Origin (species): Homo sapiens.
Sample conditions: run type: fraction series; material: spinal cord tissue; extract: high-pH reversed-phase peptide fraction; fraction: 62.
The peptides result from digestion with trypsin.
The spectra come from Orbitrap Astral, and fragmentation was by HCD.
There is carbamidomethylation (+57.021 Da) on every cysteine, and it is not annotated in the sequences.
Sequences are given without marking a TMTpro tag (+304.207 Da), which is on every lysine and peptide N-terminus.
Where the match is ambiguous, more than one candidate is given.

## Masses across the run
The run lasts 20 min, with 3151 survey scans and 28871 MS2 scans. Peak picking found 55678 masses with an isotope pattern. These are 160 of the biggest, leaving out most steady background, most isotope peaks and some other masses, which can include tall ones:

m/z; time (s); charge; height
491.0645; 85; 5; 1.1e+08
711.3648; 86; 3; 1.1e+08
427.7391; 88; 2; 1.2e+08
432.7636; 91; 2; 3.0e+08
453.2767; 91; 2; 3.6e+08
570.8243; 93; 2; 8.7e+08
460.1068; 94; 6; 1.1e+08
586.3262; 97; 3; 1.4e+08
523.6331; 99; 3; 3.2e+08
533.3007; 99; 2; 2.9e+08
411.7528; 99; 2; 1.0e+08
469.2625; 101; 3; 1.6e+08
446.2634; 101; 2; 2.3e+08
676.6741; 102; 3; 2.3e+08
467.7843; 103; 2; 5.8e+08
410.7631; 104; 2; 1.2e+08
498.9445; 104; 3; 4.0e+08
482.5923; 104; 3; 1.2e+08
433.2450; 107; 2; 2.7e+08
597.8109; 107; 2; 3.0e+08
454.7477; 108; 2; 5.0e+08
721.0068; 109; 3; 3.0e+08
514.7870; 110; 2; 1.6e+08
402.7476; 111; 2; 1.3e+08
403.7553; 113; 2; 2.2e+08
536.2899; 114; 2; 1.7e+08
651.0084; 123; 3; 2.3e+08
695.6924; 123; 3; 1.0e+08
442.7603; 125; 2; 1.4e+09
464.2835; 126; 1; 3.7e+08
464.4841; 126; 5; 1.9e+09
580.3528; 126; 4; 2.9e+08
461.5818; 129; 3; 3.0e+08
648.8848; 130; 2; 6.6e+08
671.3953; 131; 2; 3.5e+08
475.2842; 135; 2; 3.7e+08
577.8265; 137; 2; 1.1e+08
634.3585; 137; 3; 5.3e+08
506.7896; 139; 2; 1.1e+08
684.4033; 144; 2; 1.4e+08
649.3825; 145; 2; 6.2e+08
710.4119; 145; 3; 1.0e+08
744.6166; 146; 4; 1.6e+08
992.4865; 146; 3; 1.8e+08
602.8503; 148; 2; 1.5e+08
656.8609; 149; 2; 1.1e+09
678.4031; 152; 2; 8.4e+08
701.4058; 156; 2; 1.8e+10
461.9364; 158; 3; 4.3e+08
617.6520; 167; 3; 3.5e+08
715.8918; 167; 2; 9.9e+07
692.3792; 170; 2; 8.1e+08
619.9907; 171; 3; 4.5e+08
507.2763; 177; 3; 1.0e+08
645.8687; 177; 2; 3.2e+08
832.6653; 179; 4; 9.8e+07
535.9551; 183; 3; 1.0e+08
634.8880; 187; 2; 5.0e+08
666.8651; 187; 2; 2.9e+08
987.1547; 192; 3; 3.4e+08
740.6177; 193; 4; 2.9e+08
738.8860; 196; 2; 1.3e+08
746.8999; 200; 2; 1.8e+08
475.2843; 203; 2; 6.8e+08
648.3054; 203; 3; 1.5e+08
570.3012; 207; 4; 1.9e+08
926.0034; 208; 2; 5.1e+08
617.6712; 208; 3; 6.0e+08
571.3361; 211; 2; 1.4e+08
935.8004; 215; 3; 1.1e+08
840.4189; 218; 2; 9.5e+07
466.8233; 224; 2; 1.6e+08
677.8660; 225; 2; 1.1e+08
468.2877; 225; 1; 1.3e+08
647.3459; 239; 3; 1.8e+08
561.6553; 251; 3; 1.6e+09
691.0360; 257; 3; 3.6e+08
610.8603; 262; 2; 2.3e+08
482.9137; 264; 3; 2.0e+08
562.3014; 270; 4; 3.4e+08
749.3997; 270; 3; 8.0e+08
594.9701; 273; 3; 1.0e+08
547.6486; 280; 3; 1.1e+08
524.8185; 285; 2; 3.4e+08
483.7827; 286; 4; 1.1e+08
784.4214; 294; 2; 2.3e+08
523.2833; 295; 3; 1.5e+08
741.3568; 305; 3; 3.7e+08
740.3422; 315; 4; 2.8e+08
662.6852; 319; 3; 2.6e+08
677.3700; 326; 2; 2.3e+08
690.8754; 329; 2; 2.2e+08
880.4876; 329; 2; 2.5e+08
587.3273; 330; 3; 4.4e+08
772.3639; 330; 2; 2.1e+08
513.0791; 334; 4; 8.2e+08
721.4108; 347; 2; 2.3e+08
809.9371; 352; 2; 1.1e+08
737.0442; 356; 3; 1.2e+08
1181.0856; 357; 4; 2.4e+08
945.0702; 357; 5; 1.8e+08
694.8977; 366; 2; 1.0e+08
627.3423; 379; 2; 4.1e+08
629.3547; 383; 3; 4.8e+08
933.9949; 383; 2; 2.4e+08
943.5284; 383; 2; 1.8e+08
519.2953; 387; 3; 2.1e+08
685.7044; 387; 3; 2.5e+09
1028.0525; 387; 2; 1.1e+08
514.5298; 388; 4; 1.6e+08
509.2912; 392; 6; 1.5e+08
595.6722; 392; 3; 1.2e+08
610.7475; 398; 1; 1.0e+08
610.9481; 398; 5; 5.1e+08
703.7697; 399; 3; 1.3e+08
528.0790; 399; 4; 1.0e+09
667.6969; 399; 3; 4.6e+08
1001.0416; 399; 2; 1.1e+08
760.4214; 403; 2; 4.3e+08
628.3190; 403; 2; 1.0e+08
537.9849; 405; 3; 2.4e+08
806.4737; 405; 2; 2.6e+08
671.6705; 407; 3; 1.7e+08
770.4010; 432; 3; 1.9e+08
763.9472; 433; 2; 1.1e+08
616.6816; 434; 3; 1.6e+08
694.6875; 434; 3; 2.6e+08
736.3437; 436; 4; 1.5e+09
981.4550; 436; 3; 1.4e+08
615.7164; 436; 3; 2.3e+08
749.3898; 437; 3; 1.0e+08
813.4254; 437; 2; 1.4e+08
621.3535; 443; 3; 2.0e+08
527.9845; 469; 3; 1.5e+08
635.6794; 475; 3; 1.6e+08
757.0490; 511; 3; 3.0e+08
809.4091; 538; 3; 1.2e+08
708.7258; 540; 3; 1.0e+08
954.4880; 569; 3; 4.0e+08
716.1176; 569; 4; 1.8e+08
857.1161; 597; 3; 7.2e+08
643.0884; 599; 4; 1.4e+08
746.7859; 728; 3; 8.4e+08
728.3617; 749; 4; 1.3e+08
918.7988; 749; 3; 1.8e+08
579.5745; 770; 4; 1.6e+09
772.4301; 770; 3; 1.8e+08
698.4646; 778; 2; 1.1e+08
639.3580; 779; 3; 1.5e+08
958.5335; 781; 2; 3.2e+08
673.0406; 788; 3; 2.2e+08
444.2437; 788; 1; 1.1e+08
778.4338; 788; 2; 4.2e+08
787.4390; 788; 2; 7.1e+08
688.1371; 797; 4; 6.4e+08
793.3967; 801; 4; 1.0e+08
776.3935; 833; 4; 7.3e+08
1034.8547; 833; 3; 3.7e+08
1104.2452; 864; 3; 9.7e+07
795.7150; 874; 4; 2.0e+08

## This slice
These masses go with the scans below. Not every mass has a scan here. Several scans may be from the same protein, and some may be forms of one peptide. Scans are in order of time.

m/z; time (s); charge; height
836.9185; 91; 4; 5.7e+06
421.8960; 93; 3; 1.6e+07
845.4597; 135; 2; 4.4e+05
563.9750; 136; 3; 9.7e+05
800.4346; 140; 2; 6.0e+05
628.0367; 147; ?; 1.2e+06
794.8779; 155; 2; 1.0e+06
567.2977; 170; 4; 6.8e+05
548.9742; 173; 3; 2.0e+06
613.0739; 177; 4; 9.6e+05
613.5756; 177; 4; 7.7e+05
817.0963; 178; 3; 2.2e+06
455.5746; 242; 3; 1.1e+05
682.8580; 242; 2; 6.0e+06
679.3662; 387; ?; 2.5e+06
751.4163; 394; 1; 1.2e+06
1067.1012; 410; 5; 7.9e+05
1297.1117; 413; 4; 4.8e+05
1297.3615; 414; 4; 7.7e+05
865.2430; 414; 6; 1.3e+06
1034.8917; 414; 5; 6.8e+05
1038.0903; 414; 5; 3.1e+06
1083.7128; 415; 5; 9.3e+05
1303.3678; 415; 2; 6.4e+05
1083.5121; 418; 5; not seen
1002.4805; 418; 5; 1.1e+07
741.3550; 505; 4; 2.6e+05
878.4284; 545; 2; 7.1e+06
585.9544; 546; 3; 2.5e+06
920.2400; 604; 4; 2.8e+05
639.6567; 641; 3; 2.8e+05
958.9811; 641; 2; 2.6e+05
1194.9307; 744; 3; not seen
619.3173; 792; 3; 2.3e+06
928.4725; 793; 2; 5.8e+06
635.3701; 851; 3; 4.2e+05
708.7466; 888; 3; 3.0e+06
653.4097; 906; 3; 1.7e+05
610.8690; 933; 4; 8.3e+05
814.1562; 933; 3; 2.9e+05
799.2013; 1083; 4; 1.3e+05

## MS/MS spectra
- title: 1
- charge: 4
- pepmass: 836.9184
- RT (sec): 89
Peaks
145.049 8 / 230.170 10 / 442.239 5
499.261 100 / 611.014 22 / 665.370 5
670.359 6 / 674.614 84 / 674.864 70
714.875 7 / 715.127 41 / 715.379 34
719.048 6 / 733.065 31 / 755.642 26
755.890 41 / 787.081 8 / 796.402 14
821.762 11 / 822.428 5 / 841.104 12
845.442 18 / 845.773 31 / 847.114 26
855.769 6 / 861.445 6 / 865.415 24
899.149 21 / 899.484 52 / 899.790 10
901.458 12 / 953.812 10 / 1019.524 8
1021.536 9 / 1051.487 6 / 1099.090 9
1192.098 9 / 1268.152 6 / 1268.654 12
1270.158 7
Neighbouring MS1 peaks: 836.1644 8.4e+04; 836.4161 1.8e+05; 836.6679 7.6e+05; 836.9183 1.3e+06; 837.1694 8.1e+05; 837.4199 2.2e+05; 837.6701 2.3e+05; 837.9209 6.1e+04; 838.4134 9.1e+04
Top candidate: unassigned

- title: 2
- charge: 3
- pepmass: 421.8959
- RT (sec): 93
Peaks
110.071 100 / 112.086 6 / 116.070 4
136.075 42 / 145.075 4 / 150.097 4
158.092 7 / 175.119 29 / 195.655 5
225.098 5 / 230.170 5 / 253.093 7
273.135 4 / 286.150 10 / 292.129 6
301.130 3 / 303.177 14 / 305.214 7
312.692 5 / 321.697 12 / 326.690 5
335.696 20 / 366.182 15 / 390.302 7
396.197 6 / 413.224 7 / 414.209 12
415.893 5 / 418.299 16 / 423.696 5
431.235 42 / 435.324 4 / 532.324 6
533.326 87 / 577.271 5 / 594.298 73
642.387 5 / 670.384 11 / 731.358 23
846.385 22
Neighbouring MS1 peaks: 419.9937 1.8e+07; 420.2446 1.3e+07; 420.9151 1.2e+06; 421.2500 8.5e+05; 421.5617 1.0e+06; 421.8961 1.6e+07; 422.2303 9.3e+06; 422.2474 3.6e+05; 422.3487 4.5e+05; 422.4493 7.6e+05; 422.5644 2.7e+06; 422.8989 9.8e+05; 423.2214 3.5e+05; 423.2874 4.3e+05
Top candidate: IDHYQQR
Match confidence: 0.99
From: Disheveled-associated activator of morphogenesis 2 (DAAM2, Q86T65)
Marked peaks: 110.071 -> imm. H, 112.086 -> imm. R-NH3, 136.075 -> imm. Y, 158.092 -> y1-NH3, 175.119 -> y1, 225.098 -> internal DH-CO, 253.093 -> internal DH, 273.135 -> internal HY-CO, 286.150 -> y2-NH3, 292.129 -> internal YQ, 301.130 -> internal HY, 303.177 -> y2, 305.214 -> intact tag, 326.690 -> b3-H2O(2+), 335.696 -> b3(2+), 366.182 -> y5(2+), 390.302 -> a1, 413.224 -> y3-H2O, 414.209 -> y3-NH3, 415.893 -> p-H2O(3+), 418.299 -> b1, 423.696 -> y6(2+), 431.235 -> y3, 533.326 -> b2, 577.271 -> y4-NH3, 594.298 -> y4, 642.387 -> a3, 670.384 -> b3, 731.358 -> y5, 846.385 -> y6

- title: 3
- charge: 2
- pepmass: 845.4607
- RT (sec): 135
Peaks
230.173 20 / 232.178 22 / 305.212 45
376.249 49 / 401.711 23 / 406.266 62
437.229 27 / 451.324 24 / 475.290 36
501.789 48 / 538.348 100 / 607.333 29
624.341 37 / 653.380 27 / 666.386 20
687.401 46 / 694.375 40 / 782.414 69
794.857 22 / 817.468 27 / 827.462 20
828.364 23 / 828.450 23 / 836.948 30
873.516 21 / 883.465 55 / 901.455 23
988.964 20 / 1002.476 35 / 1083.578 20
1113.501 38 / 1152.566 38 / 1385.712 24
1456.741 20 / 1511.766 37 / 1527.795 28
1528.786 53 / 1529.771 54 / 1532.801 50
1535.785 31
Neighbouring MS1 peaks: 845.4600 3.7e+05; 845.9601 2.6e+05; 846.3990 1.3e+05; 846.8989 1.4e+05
Top candidate: TSNSLTEDSK
Match confidence: 0.99
From: TP53-binding protein 1 (TP53BP1, Q12888)
Marked peaks: 305.212 -> intact tag, 406.266 -> b1, 451.324 -> y1, 475.290 -> b2-H2O, 538.348 -> y2, 607.333 -> b3, 653.380 -> y3, 694.375 -> b4, 782.414 -> y4, 836.948 -> p-NH3(2+), 883.465 -> y5, 1083.578 -> y7, 1152.566 -> b8

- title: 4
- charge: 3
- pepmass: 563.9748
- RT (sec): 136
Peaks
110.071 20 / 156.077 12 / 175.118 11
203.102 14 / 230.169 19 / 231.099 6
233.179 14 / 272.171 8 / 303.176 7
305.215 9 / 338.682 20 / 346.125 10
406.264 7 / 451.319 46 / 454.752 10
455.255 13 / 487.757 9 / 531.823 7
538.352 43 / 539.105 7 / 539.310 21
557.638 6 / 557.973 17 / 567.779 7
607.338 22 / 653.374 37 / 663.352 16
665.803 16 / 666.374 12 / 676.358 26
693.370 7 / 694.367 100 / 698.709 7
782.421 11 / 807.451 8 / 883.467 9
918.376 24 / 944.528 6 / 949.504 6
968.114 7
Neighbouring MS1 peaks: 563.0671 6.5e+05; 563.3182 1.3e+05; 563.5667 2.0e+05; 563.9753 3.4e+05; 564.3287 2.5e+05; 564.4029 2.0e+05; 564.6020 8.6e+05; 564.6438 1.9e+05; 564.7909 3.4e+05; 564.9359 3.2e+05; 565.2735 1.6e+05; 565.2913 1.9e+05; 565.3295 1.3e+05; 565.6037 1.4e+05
The same neutral mass as scan 3, at another charge and at about the same time. The peaks in common include that scan's b1, b3, b4, y1, y2, y3, y4 and y5.
Top candidate: TSNSLTEDSK
Match confidence: 0.99
From: TP53-binding protein 1 (TP53BP1, Q12888)
Marked peaks: 203.102 -> internal TE-CO, 231.099 -> internal TE, 305.215 -> intact tag, 346.125 -> internal TED, 406.264 -> b1, 451.319 -> y1, 538.352 -> y2, 557.973 -> p-H2O(3+), 607.338 -> b3, 653.374 -> y3, 666.374 -> a4, 676.358 -> b4-H2O, 694.367 -> b4, 782.421 -> y4, 807.451 -> b5, 883.467 -> y5

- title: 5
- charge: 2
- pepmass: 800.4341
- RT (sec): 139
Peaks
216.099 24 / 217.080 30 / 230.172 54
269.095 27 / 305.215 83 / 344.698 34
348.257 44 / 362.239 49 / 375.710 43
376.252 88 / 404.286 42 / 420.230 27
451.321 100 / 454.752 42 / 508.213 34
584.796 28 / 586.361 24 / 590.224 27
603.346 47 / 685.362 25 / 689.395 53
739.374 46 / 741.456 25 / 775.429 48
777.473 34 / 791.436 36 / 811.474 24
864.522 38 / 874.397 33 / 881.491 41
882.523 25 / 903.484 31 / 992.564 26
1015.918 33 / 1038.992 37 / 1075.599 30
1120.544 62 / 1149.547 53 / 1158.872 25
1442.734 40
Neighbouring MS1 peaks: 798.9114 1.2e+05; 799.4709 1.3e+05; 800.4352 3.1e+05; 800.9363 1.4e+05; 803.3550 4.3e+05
Top candidate: VQENQMDK
Match confidence: 0.50
Other possibilities: something else [0.50]
From: Secretogranin-1 (CHGB, P05060), if the peptide is right
Marked peaks: 305.215 -> intact tag, 404.286 -> b1, 451.321 -> y1, 775.429 -> b4, 791.436 -> p-H2O(2+), 903.484 -> b5, 1149.547 -> b7

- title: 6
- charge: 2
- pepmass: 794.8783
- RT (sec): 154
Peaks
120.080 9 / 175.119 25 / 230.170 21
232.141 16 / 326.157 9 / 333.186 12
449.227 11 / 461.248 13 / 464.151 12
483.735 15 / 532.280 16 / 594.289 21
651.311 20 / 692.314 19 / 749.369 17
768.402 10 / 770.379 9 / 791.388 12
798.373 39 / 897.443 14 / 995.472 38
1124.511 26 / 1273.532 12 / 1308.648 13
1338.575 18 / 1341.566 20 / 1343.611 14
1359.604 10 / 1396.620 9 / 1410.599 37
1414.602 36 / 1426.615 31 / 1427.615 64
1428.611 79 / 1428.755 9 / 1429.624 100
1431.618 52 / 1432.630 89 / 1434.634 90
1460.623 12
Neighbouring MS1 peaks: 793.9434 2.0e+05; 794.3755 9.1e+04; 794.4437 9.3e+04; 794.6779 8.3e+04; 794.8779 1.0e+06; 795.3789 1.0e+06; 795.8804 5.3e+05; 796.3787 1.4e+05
Top candidate: CEGFVCAQTGR
Match confidence: 0.99
From: Complement component C8 beta chain (C8B, P07358)
Marked peaks: 120.080 -> imm. F, 175.119 -> y1, 232.141 -> y2, 333.186 -> y3, 461.248 -> y4, 532.280 -> y5, 594.289 -> b2, 651.311 -> b3, 692.314 -> y6, 770.379 -> a4, 791.388 -> y7, 798.373 -> b4, 897.443 -> b5, 995.472 -> y9, 1124.511 -> y10, 1396.620 -> b10-H2O

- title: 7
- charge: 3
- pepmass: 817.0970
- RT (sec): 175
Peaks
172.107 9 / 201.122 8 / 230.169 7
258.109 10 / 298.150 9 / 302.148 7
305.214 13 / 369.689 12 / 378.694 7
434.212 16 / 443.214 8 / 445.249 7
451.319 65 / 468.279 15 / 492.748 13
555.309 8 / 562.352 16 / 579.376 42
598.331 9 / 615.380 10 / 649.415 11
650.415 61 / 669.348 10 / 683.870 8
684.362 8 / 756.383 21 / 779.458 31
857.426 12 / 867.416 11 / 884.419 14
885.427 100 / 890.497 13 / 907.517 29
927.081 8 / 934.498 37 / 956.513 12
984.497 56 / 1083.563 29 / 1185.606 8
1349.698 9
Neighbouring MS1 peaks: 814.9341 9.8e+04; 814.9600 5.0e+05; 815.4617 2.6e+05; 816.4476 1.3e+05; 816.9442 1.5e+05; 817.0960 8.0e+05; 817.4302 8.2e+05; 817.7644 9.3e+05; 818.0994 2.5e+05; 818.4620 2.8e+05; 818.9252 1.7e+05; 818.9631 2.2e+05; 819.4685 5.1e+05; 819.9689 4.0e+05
Top candidate: YSNSEVVTGSGR[Deamidated]QEAQK
Match confidence: 0.90
From: Cytoplasmic FMR1-interacting protein 1 (CYFIP1, Q7L576)
Marked peaks: 201.122 -> internal VT, 258.109 -> internal QE, 302.148 -> internal SGR[Deamidated], 305.214 -> intact tag, 451.319 -> y1, 468.279 -> b1, 555.309 -> b2, 562.352 -> y2-NH3, 579.376 -> y2, 650.415 -> y3, 669.348 -> b3, 683.870 -> y10(2+), 756.383 -> b4, 779.458 -> y4, 857.426 -> a5, 867.416 -> b5-H2O, 885.427 -> b5, 890.497 -> y5-NH3, 907.517 -> y5, 984.497 -> b6, 1083.563 -> b7, 1349.698 -> y10-NH3

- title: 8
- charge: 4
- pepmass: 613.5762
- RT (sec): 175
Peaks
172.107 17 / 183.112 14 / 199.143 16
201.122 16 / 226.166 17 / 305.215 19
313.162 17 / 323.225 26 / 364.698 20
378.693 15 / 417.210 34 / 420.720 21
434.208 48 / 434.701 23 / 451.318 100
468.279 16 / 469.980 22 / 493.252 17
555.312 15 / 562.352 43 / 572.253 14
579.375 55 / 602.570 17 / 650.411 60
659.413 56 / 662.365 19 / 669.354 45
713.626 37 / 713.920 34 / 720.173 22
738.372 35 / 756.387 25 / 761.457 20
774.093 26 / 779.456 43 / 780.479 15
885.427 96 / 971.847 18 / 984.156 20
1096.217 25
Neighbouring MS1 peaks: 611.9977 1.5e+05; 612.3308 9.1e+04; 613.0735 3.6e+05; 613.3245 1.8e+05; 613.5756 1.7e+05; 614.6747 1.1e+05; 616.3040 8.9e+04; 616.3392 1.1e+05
Top candidate: YSNSEVVTGSGRQ[Deamidated]EAQK selected as M+2
Match confidence: 0.85
Other possibilities: something else [0.15]
From: Cytoplasmic FMR1-interacting protein 1 (CYFIP1, Q7L576)
Marked peaks: 183.112 -> internal VT-H2O, 199.143 -> internal VV, 201.122 -> internal VT, 226.166 -> y1(2+), 305.215 -> intact tag, 451.318 -> y1, 468.279 -> b1, 555.312 -> b2, 562.352 -> y2-NH3, 579.375 -> y2, 650.411 -> y3, 669.354 -> b3, 738.372 -> b4-H2O, 756.387 -> b4, 761.457 -> y4-H2O, 779.456 -> y4, 885.427 -> b5

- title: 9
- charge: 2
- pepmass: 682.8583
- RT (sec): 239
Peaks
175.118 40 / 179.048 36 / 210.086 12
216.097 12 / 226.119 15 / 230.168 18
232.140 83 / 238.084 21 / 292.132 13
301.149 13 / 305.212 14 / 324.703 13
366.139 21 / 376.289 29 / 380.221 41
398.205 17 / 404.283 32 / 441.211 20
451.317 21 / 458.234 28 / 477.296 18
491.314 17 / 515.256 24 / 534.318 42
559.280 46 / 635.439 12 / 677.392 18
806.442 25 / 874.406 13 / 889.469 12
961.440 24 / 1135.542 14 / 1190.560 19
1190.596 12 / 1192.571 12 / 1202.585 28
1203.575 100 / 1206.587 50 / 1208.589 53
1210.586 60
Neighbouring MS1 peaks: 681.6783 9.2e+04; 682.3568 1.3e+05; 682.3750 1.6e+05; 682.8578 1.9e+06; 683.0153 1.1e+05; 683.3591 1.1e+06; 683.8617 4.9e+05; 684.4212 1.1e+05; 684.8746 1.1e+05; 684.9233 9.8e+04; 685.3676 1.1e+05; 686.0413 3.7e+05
Top candidate: VSWETPEGR
Match confidence: 0.99
From: Sushi repeat-containing protein SRPX (SRPX, P78539)
Marked peaks: 175.118 -> y1, 232.140 -> y2, 305.212 -> intact tag, 376.289 -> a1, 404.283 -> b1, 441.211 -> y4-NH3, 458.234 -> y4, 491.314 -> b2, 559.280 -> y5, 677.392 -> b3, 806.442 -> b4, 874.406 -> y7, 889.469 -> b5-H2O, 961.440 -> y8, 1190.596 -> b8

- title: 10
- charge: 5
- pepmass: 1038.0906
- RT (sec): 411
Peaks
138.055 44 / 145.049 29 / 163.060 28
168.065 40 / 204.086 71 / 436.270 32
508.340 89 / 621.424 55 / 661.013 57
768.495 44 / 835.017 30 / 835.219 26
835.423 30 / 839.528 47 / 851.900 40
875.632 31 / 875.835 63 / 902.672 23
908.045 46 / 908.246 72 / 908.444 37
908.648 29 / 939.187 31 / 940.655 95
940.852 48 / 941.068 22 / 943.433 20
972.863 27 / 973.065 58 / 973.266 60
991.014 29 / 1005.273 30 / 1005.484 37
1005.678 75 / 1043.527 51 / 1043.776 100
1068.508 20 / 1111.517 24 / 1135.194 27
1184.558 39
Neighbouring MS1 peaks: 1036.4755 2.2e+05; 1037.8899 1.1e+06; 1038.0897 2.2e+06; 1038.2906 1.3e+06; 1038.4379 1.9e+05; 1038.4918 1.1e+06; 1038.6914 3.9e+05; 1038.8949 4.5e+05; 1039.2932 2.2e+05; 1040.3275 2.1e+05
Top candidate: VVRPDSELGERPPEDN[Glycan:HexNAc2Hex5]QSFQYDHEAFLGK selected as M+2
Match confidence: 0.90
From: Reticulocalbin-1 (RCN1, Q15293)
Marked peaks: 138.055 -> HexNAc fragment oxonium, 168.065 -> HexNAc-2H2O oxonium, 204.086 -> HexNAc oxonium, 436.270 -> b5(2+), 508.340 -> y2, 621.424 -> y3, 661.013 -> b15(3+), 768.495 -> y4, 835.017 -> Y1(5+), 835.219 -> Y1(5+) M+1, 835.423 -> Y1(5+) M+2, 839.528 -> y5, 875.632 -> Y2(5+), 875.835 -> Y2(5+) M+1, 908.045 -> Y3(5+), 908.246 -> Y3(5+) M+1, 908.444 -> Y3(5+) M+2, 908.648 -> Y3(5+) M+3, 972.863 -> Y5(5+), 973.065 -> Y5(5+) M+1, 973.266 -> Y5(5+) M+2, 991.014 -> b15(2+), 1043.527 -> Y1(4+), 1043.776 -> Y1(4+) M+1

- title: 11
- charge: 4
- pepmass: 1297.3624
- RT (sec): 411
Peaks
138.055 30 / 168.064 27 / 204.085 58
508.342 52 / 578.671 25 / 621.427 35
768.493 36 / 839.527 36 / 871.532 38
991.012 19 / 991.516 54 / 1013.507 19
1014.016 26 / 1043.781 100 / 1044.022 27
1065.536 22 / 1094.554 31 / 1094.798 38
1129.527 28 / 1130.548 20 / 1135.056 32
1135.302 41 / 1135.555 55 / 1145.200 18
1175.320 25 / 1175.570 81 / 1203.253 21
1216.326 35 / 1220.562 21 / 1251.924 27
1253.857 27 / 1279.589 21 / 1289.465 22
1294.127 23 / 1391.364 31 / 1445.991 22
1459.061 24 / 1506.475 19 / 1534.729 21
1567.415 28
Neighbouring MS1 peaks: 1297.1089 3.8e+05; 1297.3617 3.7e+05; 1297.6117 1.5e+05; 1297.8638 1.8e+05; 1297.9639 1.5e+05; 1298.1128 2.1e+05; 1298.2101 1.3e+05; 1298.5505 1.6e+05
Top candidate: unknown

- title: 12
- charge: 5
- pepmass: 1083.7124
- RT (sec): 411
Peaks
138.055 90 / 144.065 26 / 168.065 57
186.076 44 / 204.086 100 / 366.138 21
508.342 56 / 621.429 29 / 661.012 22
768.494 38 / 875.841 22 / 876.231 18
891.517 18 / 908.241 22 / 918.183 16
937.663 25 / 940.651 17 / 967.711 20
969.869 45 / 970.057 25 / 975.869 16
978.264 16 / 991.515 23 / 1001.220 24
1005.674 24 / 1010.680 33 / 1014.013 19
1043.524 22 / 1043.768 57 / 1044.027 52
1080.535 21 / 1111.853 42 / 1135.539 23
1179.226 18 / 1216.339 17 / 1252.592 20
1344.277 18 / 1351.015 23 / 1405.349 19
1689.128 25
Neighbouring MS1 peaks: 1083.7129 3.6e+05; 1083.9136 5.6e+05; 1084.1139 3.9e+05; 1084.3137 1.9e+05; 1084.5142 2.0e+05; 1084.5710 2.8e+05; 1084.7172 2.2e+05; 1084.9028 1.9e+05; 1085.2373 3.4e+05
Top candidate: unknown

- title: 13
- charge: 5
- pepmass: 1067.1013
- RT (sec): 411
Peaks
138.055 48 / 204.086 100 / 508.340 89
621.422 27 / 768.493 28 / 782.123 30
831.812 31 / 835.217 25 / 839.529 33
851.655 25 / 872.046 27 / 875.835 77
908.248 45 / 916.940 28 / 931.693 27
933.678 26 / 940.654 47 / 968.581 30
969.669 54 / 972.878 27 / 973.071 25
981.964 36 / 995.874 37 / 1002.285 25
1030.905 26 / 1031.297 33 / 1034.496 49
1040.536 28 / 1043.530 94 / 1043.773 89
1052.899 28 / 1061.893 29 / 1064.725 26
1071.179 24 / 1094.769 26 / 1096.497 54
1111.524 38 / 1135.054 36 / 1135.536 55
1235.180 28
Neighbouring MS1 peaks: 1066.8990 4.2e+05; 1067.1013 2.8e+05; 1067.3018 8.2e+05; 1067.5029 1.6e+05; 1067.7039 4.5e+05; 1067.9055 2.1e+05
Top candidate: unidentified

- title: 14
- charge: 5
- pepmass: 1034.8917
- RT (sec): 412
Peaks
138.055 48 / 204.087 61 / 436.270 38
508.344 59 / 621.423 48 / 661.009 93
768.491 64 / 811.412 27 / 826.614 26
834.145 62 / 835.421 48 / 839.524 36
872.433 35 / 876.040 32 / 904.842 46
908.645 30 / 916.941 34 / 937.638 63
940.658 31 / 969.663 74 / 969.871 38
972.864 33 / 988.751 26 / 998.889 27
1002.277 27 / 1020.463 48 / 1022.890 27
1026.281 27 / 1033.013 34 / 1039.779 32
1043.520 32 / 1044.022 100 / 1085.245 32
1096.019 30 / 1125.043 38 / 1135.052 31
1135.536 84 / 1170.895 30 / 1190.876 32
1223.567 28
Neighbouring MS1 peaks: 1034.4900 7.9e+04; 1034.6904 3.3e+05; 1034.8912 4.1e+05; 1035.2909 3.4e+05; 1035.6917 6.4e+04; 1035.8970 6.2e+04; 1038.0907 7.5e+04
Top candidate: VVRPDSELGERPPEDNQSFQYDHEAFLGK, glycosylated (about 1200 Da of glycan, composition uncertain), taking the precursor as the M+2 isotope peak
Match confidence: 0.90
From: Reticulocalbin-1 (RCN1, Q15293)
Marked peaks: 138.055 -> HexNAc fragment oxonium, 204.087 -> HexNAc oxonium, 436.270 -> b5(2+), 508.344 -> y2, 621.423 -> y3, 661.009 -> b15(3+), 768.491 -> y4, 839.524 -> y5, 904.842 -> Y2+Fuc(5+), 972.864 -> Y5(5+), 1043.520 -> Y1(4+)

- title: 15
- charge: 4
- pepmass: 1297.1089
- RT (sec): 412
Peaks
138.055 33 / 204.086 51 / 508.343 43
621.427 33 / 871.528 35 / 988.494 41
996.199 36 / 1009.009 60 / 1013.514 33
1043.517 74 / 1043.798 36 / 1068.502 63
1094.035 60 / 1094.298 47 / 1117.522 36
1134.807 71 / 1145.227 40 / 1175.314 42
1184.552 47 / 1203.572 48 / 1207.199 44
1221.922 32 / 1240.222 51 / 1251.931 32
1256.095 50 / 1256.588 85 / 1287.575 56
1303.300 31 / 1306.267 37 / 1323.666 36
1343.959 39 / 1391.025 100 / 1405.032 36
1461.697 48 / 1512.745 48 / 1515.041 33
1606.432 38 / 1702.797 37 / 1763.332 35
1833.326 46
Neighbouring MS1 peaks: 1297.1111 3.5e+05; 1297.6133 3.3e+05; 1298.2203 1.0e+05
Top candidate: unknown

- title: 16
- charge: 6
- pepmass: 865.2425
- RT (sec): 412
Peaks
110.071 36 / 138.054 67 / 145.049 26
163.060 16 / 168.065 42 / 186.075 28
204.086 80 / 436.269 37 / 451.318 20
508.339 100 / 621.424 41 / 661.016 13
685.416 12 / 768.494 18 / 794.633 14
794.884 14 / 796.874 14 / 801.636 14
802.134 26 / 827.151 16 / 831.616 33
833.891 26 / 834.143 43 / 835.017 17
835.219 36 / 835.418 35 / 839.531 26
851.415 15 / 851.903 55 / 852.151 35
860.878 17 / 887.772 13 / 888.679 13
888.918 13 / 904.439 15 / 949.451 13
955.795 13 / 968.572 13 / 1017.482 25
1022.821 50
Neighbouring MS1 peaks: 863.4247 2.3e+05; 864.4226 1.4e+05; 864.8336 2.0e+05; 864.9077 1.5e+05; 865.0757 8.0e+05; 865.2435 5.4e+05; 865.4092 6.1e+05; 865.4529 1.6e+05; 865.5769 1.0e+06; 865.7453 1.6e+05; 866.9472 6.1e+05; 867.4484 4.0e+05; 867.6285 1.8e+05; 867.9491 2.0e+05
Top candidate: not identified

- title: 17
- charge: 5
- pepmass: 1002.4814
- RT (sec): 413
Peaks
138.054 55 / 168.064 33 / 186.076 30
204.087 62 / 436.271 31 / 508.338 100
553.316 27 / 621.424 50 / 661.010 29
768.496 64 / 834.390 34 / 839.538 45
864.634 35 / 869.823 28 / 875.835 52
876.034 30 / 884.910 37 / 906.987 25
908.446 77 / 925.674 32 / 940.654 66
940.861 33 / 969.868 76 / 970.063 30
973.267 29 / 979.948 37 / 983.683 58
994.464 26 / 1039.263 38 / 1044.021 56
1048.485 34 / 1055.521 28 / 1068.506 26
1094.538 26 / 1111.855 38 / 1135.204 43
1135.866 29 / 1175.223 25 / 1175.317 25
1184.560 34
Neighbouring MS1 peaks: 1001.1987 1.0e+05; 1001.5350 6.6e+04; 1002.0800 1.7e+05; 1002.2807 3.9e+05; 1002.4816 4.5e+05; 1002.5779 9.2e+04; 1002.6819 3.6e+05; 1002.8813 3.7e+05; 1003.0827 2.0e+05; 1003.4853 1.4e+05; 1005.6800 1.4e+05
Top candidate: none found

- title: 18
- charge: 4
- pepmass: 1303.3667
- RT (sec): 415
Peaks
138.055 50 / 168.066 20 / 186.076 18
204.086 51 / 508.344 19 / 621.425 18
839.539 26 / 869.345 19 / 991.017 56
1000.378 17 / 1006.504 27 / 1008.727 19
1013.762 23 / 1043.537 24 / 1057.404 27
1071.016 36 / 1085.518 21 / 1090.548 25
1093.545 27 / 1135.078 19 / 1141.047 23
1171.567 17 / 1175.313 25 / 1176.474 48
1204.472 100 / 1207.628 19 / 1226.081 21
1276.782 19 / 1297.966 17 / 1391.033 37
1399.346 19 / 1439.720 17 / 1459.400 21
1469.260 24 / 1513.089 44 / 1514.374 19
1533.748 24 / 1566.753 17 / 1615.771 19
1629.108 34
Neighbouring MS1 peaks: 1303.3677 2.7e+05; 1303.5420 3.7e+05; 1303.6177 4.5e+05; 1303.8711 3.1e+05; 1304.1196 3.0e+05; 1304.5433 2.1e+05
Top candidate: no peptide assigned

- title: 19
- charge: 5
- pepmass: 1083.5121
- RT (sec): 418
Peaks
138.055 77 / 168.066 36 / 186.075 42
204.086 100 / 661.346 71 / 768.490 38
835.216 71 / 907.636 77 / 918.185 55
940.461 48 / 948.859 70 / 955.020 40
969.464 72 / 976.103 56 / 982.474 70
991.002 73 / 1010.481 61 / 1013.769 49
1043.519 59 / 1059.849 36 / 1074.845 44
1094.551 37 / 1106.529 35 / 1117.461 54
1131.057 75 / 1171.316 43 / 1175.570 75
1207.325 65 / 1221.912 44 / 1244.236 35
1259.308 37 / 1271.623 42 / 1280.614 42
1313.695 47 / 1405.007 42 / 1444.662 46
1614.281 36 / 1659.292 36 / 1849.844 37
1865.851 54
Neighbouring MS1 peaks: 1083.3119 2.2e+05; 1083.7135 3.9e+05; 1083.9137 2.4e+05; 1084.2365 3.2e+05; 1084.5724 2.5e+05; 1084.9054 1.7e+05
Top candidate: not identified

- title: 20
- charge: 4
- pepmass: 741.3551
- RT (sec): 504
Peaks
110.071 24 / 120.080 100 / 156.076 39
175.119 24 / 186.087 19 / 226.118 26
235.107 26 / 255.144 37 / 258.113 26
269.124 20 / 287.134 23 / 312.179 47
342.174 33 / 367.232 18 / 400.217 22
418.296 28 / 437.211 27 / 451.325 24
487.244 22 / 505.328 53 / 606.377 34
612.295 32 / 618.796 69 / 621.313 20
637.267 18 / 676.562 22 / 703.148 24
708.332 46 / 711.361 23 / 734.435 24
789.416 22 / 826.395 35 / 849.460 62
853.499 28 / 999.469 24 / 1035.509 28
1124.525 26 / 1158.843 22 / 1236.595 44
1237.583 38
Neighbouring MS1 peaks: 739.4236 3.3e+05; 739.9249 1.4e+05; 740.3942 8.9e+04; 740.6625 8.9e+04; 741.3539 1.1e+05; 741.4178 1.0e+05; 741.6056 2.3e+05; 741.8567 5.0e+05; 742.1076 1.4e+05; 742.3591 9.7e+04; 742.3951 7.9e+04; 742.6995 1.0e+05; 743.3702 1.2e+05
Top candidate: LSTQDFNMAADIDPQNADVYHHR
Match confidence: 0.99
From: Mitochondrial import receptor subunit TOM70 (TOMM70, O94826)
Marked peaks: 110.071 -> imm. H, 120.080 -> imm. F, 175.119 -> y1, 186.087 -> internal NA, 226.118 -> internal PQ, 312.179 -> y2, 418.296 -> b1, 505.328 -> b2, 606.377 -> b3, 612.295 -> y4, 618.796 -> y10(2+), 711.361 -> y5, 734.435 -> b4, 826.395 -> y6, 849.460 -> b5, 1236.595 -> y10

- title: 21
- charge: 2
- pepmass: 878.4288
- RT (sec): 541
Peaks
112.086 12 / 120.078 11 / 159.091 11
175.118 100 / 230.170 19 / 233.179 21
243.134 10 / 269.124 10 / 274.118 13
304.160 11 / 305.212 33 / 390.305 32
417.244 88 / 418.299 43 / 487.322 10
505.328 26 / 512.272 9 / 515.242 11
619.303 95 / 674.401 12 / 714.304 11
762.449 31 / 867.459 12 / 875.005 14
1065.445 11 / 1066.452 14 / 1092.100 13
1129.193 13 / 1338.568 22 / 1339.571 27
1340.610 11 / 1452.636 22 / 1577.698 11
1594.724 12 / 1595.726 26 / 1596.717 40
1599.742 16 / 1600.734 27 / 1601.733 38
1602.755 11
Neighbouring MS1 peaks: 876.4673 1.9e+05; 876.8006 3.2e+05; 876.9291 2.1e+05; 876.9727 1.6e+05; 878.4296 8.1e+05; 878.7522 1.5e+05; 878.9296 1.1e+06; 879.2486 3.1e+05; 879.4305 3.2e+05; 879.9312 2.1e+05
Top candidate: ISWAMEDSDLER
Match confidence: 0.99
From: Phytanoyl-CoA hydroxylase-interacting protein (PHYHIP, Q92561)
Marked peaks: 112.086 -> imm. R-NH3, 159.091 -> imm. W, 175.118 -> y1, 243.134 -> internal LE, 274.118 -> internal SW, 304.160 -> y2, 305.212 -> intact tag, 390.305 -> a1, 417.244 -> y3, 418.299 -> b1, 487.322 -> b2-H2O, 505.328 -> b2, 515.242 -> y4-NH3, 619.303 -> y5, 762.449 -> b4, 1065.445 -> y9, 1066.452 -> y9 M+1, 1338.568 -> y11, 1339.571 -> y11 M+1

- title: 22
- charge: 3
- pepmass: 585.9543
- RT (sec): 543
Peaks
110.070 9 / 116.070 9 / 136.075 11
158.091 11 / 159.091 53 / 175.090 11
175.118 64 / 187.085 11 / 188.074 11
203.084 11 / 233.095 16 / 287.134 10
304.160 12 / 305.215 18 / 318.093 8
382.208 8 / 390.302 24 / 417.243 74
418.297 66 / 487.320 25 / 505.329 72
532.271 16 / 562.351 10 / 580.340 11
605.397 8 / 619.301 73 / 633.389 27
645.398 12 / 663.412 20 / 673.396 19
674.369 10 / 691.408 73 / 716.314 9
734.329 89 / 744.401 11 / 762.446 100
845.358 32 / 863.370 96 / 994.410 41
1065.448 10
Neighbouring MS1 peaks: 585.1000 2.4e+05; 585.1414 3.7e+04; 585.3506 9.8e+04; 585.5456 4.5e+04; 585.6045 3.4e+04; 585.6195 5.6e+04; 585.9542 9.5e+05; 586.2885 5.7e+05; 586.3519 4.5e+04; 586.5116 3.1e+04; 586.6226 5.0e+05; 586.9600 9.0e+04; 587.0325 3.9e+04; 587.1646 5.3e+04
The same neutral mass as scan 21, in a different charge state and at about the same time. Recurring here: that scan's b1, b2, b4, y1, y2, y3, y5 and y9.
Top candidate: ISWAMEDSDLER
Match confidence: 0.99
From: Phytanoyl-CoA hydroxylase-interacting protein (PHYHIP, Q92561)
Marked peaks: 158.091 -> y1-NH3, 159.091 -> imm. W, 175.090 -> internal AM-CO, 175.118 -> y1, 203.084 -> internal AM, 287.134 -> y2-NH3, 304.160 -> y2, 305.215 -> intact tag, 318.093 -> internal DSD, 390.302 -> a1, 417.243 -> y3, 418.297 -> b1, 487.320 -> b2-H2O, 505.329 -> b2, 532.271 -> y4, 619.301 -> y5, 663.412 -> a3, 673.396 -> b3-H2O, 691.408 -> b3, 716.314 -> y6-H2O, 734.329 -> y6, 762.446 -> b4, 845.358 -> y7-H2O, 863.370 -> y7, 994.410 -> y8, 1065.448 -> y9

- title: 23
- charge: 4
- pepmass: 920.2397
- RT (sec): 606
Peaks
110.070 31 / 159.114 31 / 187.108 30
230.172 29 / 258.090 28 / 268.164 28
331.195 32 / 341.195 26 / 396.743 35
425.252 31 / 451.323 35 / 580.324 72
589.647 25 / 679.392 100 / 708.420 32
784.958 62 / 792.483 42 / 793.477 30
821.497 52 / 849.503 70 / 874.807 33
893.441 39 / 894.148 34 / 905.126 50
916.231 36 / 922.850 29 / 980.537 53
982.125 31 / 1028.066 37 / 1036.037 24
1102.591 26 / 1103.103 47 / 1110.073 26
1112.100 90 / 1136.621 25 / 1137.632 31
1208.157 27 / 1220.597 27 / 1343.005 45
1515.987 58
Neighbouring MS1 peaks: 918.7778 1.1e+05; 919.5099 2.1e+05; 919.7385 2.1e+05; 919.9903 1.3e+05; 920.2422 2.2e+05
Top candidate: TSSVLGMSVESAPAVEEEKGEELEQK selected as M+2
Match confidence: 0.90
From: TP53-binding protein 1 (TP53BP1, Q12888)
Marked peaks: 159.114 -> internal SV-CO, 187.108 -> internal SV, 268.164 -> internal PAV, 451.323 -> y1, 580.324 -> b3, 679.392 -> b4, 708.420 -> y3, 784.958 -> y8(2+), 792.483 -> b5, 821.497 -> y4, 849.503 -> b6, 980.537 -> b7, 1028.066 -> y12(2+), 1103.103 -> y14-H2O(2+), 1112.100 -> y14(2+), 1136.621 -> y7, 1137.632 -> y7 M+1

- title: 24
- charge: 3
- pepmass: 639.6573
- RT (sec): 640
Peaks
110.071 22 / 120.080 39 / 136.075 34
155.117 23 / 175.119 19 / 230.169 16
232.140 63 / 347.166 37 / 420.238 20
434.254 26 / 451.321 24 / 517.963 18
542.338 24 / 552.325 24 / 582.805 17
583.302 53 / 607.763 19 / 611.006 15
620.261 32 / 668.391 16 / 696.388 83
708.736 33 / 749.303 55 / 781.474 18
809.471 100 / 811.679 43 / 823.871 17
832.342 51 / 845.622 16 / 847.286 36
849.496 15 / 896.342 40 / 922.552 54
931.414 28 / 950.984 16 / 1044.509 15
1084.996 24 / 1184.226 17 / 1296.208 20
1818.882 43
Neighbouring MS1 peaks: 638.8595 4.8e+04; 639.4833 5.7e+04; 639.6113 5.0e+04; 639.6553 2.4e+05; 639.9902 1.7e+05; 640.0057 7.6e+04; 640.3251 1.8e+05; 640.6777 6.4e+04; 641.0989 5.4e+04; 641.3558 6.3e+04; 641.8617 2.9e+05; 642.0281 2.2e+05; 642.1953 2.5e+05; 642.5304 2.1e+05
Top candidate: DYLLLVM[Oxidation]EGTDDGR
Match confidence: 0.99
From: Adipocyte plasma membrane-associated protein (APMAP, Q9HDC9)
Marked peaks: 136.075 -> imm. Y, 175.119 -> y1, 232.140 -> y2, 347.166 -> y3, 420.238 -> b1, 583.302 -> b2, 620.261 -> y6, 668.391 -> a3, 696.388 -> b3, 749.303 -> y7, 781.474 -> a4, 809.471 -> b4, 832.342 -> y8-CH4SO, 896.342 -> y8, 922.552 -> b5

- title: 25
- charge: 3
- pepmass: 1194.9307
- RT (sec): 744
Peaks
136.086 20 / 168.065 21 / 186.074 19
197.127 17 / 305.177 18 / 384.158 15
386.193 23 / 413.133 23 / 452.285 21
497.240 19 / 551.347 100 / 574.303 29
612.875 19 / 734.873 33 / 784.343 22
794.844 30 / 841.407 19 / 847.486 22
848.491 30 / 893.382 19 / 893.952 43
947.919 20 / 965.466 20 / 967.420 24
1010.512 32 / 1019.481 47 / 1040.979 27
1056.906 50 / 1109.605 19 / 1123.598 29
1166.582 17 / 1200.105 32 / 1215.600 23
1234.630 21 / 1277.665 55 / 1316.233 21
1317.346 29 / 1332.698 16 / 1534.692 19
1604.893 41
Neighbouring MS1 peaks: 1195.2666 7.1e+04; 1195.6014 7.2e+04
Top candidate: FVPAENDSILMNPAQDGEVQLSQNDDK
Match confidence: 0.60
Other possibilities: something else [0.40]
From: TP53-binding protein 1 (TP53BP1, Q12888), if the peptide is right
Marked peaks: 452.285 -> b1, 497.240 -> y6-NH3(2+), 551.347 -> b2, 848.491 -> b5, 1010.512 -> y6, 1123.598 -> y7, 1234.630 -> y8-NH3, 1277.665 -> b9, 1332.698 -> y9-H2O

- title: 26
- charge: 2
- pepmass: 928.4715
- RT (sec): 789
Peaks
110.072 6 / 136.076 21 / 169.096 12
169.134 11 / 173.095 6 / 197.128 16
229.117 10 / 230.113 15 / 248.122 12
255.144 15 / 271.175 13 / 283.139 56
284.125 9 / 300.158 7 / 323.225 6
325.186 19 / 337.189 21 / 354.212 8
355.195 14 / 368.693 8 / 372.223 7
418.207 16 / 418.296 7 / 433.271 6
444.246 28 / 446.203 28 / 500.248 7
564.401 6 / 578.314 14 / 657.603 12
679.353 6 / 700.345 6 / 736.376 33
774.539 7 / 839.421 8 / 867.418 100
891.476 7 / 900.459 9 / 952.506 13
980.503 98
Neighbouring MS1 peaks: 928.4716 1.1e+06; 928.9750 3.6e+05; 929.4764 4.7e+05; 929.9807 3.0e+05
Top candidate: TGDTGMLPANYVEAI
Match confidence: 0.90
From: LIM and SH3 domain protein 1 (LASP1, Q14847)
Marked peaks: 136.076 -> imm. Y, 283.139 -> internal PAN, 446.203 -> internal PANY, 578.314 -> b3, 679.353 -> b4, 736.376 -> b5, 839.421 -> a6, 867.418 -> b6, 952.506 -> a7, 980.503 -> b7

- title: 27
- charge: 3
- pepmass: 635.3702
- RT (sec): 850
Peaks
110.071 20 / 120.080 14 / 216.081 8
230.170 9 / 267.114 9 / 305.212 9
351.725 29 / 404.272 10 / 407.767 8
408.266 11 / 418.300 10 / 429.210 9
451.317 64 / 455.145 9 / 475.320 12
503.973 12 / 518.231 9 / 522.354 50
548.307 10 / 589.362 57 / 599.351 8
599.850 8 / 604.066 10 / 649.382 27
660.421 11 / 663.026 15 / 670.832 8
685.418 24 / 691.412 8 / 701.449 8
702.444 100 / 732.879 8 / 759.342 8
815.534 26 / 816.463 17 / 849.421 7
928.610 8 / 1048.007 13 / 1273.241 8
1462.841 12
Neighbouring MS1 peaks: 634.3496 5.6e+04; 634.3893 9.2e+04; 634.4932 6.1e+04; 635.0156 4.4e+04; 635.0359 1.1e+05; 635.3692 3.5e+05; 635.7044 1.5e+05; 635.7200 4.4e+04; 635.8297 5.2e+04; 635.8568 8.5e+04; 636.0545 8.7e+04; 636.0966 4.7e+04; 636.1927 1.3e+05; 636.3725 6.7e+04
Top candidate: VANLLLCMYAK
Match confidence: 0.99
From: Ragulator complex protein LAMTOR2 (LAMTOR2, Q9Y2Q5)
Marked peaks: 305.212 -> intact tag, 451.317 -> y1, 475.320 -> b2, 522.354 -> y2, 589.362 -> b3, 685.418 -> y3, 702.444 -> b4, 815.534 -> b5, 816.463 -> y4, 928.610 -> b6

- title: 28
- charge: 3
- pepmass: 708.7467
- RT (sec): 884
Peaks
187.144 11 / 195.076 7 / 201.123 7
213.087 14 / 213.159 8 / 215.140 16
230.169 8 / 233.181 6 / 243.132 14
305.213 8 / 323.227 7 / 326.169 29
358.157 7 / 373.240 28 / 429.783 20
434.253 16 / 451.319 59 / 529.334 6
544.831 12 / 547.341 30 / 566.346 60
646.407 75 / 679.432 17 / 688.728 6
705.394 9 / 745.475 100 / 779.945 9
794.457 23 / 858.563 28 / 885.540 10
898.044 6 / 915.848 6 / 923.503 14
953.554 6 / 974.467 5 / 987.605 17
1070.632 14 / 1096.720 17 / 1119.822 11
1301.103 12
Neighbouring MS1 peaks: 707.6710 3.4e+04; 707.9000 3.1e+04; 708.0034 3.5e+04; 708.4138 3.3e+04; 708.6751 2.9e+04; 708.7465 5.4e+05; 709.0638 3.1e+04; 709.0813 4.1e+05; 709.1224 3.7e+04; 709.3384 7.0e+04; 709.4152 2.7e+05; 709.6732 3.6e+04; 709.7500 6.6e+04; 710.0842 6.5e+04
Top candidate: EIVVLETLEDIDK
Match confidence: 0.99
From: Reticulocalbin-1 (RCN1, Q15293)
Marked peaks: 187.144 -> internal TL-CO, 213.159 -> internal IV, 215.140 -> internal TL, 243.132 -> internal LE, 305.213 -> intact tag, 434.253 -> b1, 451.319 -> y1, 529.334 -> b2-H2O, 547.341 -> b2, 566.346 -> y2, 646.407 -> b3, 679.432 -> y3, 745.475 -> b4, 794.457 -> y4, 858.563 -> b5, 923.503 -> y5, 987.605 -> b6, 1070.632 -> b7-H2O

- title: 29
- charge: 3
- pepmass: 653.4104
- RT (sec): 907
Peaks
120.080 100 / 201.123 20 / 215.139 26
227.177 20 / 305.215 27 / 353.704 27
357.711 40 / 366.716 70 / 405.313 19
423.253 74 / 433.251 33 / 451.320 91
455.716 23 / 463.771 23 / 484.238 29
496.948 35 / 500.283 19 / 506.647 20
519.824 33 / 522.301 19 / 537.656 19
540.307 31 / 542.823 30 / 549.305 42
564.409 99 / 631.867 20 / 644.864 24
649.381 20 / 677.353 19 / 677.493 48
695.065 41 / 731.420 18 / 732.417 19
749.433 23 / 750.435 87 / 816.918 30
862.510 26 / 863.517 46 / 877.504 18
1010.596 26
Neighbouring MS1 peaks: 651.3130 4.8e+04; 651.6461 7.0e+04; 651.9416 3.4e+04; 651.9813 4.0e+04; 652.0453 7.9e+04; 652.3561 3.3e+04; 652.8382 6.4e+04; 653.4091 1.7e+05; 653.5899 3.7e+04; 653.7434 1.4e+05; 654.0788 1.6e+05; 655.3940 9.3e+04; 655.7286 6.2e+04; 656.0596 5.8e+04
Top candidate: IGSSTLFSALLIK
Match confidence: 0.99
From: X-ray repair cross-complementing protein 6 (XRCC6, P12956)
Marked peaks: 120.080 -> imm. F, 305.215 -> intact tag, 451.320 -> y1, 564.409 -> y2, 649.381 -> b4, 677.493 -> y3, 732.417 -> b5-H2O, 750.435 -> b5, 863.517 -> b6, 1010.596 -> b7

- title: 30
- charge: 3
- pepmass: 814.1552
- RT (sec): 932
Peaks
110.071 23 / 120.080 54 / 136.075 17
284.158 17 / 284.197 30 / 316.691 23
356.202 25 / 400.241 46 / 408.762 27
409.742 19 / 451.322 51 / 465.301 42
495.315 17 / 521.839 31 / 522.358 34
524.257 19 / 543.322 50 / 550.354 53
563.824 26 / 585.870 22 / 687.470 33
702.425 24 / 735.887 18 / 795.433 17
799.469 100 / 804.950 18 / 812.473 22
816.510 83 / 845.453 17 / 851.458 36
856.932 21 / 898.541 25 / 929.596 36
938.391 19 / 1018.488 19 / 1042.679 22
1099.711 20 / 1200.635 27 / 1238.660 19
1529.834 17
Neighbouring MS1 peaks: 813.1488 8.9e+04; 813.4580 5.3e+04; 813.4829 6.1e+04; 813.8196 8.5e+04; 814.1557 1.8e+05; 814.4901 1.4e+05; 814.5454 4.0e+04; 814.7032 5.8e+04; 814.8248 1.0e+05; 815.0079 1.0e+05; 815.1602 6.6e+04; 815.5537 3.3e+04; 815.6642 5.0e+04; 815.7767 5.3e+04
Top candidate: VAVLEILGAVCLVPGGHK
Match confidence: 0.99
From: Disheveled-associated activator of morphogenesis 2 (DAAM2, Q86T65) (or a close relative)
Marked peaks: 110.071 -> imm. H, 284.197 -> internal AVL, 400.241 -> y5(2+), 451.322 -> y1, 687.470 -> b4, 702.425 -> y4, 799.469 -> y5, 816.510 -> b5, 898.541 -> y6, 929.596 -> b6, 1042.679 -> b7, 1099.711 -> b8

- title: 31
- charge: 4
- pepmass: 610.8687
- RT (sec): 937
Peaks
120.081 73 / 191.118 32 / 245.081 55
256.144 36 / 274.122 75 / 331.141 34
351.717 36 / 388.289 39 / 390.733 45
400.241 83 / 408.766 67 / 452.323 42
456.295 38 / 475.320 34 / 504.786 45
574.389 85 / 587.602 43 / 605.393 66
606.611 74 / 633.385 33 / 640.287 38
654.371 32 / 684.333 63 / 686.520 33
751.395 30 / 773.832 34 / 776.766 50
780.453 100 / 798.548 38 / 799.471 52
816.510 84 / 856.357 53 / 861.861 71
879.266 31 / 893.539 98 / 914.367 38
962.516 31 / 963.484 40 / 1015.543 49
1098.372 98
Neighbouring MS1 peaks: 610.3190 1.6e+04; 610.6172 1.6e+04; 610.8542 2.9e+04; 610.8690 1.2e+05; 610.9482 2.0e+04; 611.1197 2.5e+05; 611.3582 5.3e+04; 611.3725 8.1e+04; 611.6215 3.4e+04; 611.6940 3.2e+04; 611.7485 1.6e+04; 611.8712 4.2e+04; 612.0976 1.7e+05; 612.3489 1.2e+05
Same neutral mass as scan 30, at another charge and at about the same time. The peaks in common include that scan's b5, y5 and y5(2+).
Top candidate: VAVLEILGAVCLVPGGHK
Match confidence: 0.90
From: Disheveled-associated activator of morphogenesis 2 (DAAM2, Q86T65) (or a close relative)
Marked peaks: 331.141 -> internal AVC, 351.717 -> y4(2+), 400.241 -> y5(2+), 475.320 -> b2, 574.389 -> b3, 606.611 -> p-NH3(4+), 799.471 -> y5, 816.510 -> b5

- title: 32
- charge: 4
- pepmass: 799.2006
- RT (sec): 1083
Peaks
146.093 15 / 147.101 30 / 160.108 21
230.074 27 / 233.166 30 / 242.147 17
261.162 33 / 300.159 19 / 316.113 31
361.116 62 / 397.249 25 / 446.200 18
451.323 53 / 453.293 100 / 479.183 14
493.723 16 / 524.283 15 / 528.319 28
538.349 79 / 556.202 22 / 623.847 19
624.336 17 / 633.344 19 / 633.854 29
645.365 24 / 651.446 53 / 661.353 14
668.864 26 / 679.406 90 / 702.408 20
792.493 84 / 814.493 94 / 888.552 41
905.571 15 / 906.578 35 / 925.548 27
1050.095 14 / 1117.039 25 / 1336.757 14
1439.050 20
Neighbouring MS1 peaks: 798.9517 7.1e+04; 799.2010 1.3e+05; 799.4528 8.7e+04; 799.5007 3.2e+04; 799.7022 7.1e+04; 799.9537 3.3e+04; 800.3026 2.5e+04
Top candidate: FLNLLMNDAIFLLDEAIQYLSK selected as M+1
Match confidence: 0.90
From: Ubiquitin conjugation factor E4 A (UBE4A, Q14139)
Marked peaks: 230.074 -> internal ND, 242.147 -> internal IQ, 261.162 -> y2-NH3(2+), 316.113 -> internal DEA, 361.116 -> internal MND, 451.323 -> y1, 528.319 -> y6(2+), 538.349 -> y2, 651.446 -> y3, 679.406 -> b3, 792.493 -> b4, 814.493 -> y4, 888.552 -> b5-NH3, 905.571 -> b5, 906.578 -> b5 M+1

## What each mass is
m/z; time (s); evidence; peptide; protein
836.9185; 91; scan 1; no label; -
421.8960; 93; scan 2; IDHYQQR; DAAM2
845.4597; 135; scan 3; TSNSLTEDSK; TP53BP1
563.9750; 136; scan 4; TSNSLTEDSK; TP53BP1
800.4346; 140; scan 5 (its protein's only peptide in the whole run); VQENQMDK (uncertain); CHGB, if the peptide is right (rests on one peptide)
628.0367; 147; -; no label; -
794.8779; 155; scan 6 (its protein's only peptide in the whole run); CEGFVCAQTGR; C8B (rests on one peptide)
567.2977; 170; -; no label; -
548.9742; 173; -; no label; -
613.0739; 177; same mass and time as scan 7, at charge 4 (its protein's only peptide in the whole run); YSNSEVVTGSGR[Deamidated]QEAQK; CYFIP1 (rests on one peptide)
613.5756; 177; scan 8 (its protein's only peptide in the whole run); YSNSEVVTGSGRQ[Deamidated]EAQK selected as M+2; CYFIP1 (rests on one peptide)
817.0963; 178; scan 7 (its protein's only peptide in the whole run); YSNSEVVTGSGR[Deamidated]QEAQK; CYFIP1 (rests on one peptide)
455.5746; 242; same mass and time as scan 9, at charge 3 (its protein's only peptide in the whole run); VSWETPEGR; SRPX (rests on one peptide)
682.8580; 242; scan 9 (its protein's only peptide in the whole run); VSWETPEGR; SRPX (rests on one peptide)
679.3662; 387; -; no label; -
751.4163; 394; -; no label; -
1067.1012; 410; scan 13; no label; -
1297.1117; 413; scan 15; no label; -
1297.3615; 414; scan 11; no label; -
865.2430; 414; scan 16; no label; -
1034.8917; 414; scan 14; VVRPDSELGERPPEDNQSFQYDHEAFLGK with an N-glycan of about 1200 Da, composition not settled, taking the precursor as the M+2 isotope peak; RCN1
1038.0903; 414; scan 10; VVRPDSELGERPPEDN[Glycan:HexNAc2Hex5]QSFQYDHEAFLGK selected as M+2; RCN1
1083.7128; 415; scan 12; no label; -
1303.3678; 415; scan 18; no label; -
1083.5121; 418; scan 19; no label; -
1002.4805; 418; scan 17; no label; -
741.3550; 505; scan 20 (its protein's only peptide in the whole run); LSTQDFNMAADIDPQNADVYHHR; TOMM70 (rests on one peptide)
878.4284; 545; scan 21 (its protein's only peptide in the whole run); ISWAMEDSDLER; PHYHIP (rests on one peptide)
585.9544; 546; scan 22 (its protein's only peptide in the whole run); ISWAMEDSDLER; PHYHIP (rests on one peptide)
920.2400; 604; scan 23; TSSVLGMSVESAPAVEEEKGEELEQK selected as M+2; TP53BP1
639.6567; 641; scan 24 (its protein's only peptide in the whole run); DYLLLVM[Oxidation]EGTDDGR; APMAP (rests on one peptide)
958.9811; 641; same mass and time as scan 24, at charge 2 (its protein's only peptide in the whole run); DYLLLVM[Oxidation]EGTDDGR; APMAP (rests on one peptide)
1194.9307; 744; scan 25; FVPAENDSILMNPAQDGEVQLSQNDDK (uncertain); TP53BP1, if the peptide is right
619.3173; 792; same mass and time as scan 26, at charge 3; TGDTGMLPANYVEAI; LASP1
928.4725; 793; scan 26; TGDTGMLPANYVEAI; LASP1
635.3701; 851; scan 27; VANLLLCMYAK; LAMTOR2
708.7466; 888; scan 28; EIVVLETLEDIDK; RCN1
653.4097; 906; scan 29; IGSSTLFSALLIK; XRCC6
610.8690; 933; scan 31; VAVLEILGAVCLVPGGHK; DAAM2 (or a close relative)
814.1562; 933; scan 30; VAVLEILGAVCLVPGGHK; DAAM2 (or a close relative)
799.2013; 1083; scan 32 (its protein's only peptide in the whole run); FLNLLMNDAIFLLDEAIQYLSK selected as M+1; UBE4A (rests on one peptide)

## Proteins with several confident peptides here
- Scans 2, 30 and 31: 2 peptides of Disheveled-associated activator of morphogenesis 2 (DAAM2, Q86T65). These scans cover residues 217-234 and 752-758 of its 1068 residues. 1 of the peptides could also come from a close relative.
- Scans 3, 4 and 23: 2 peptides of TP53-binding protein 1 (TP53BP1, Q12888). These scans cover residues 117-142 and 859-868 of its 1972 residues. Scan 25 may belong here too.
- Scans 10, 14 and 28: 2 peptides of Reticulocalbin-1 (RCN1, Q15293). These scans cover residues 38-66 and 205-217 of its 331 residues.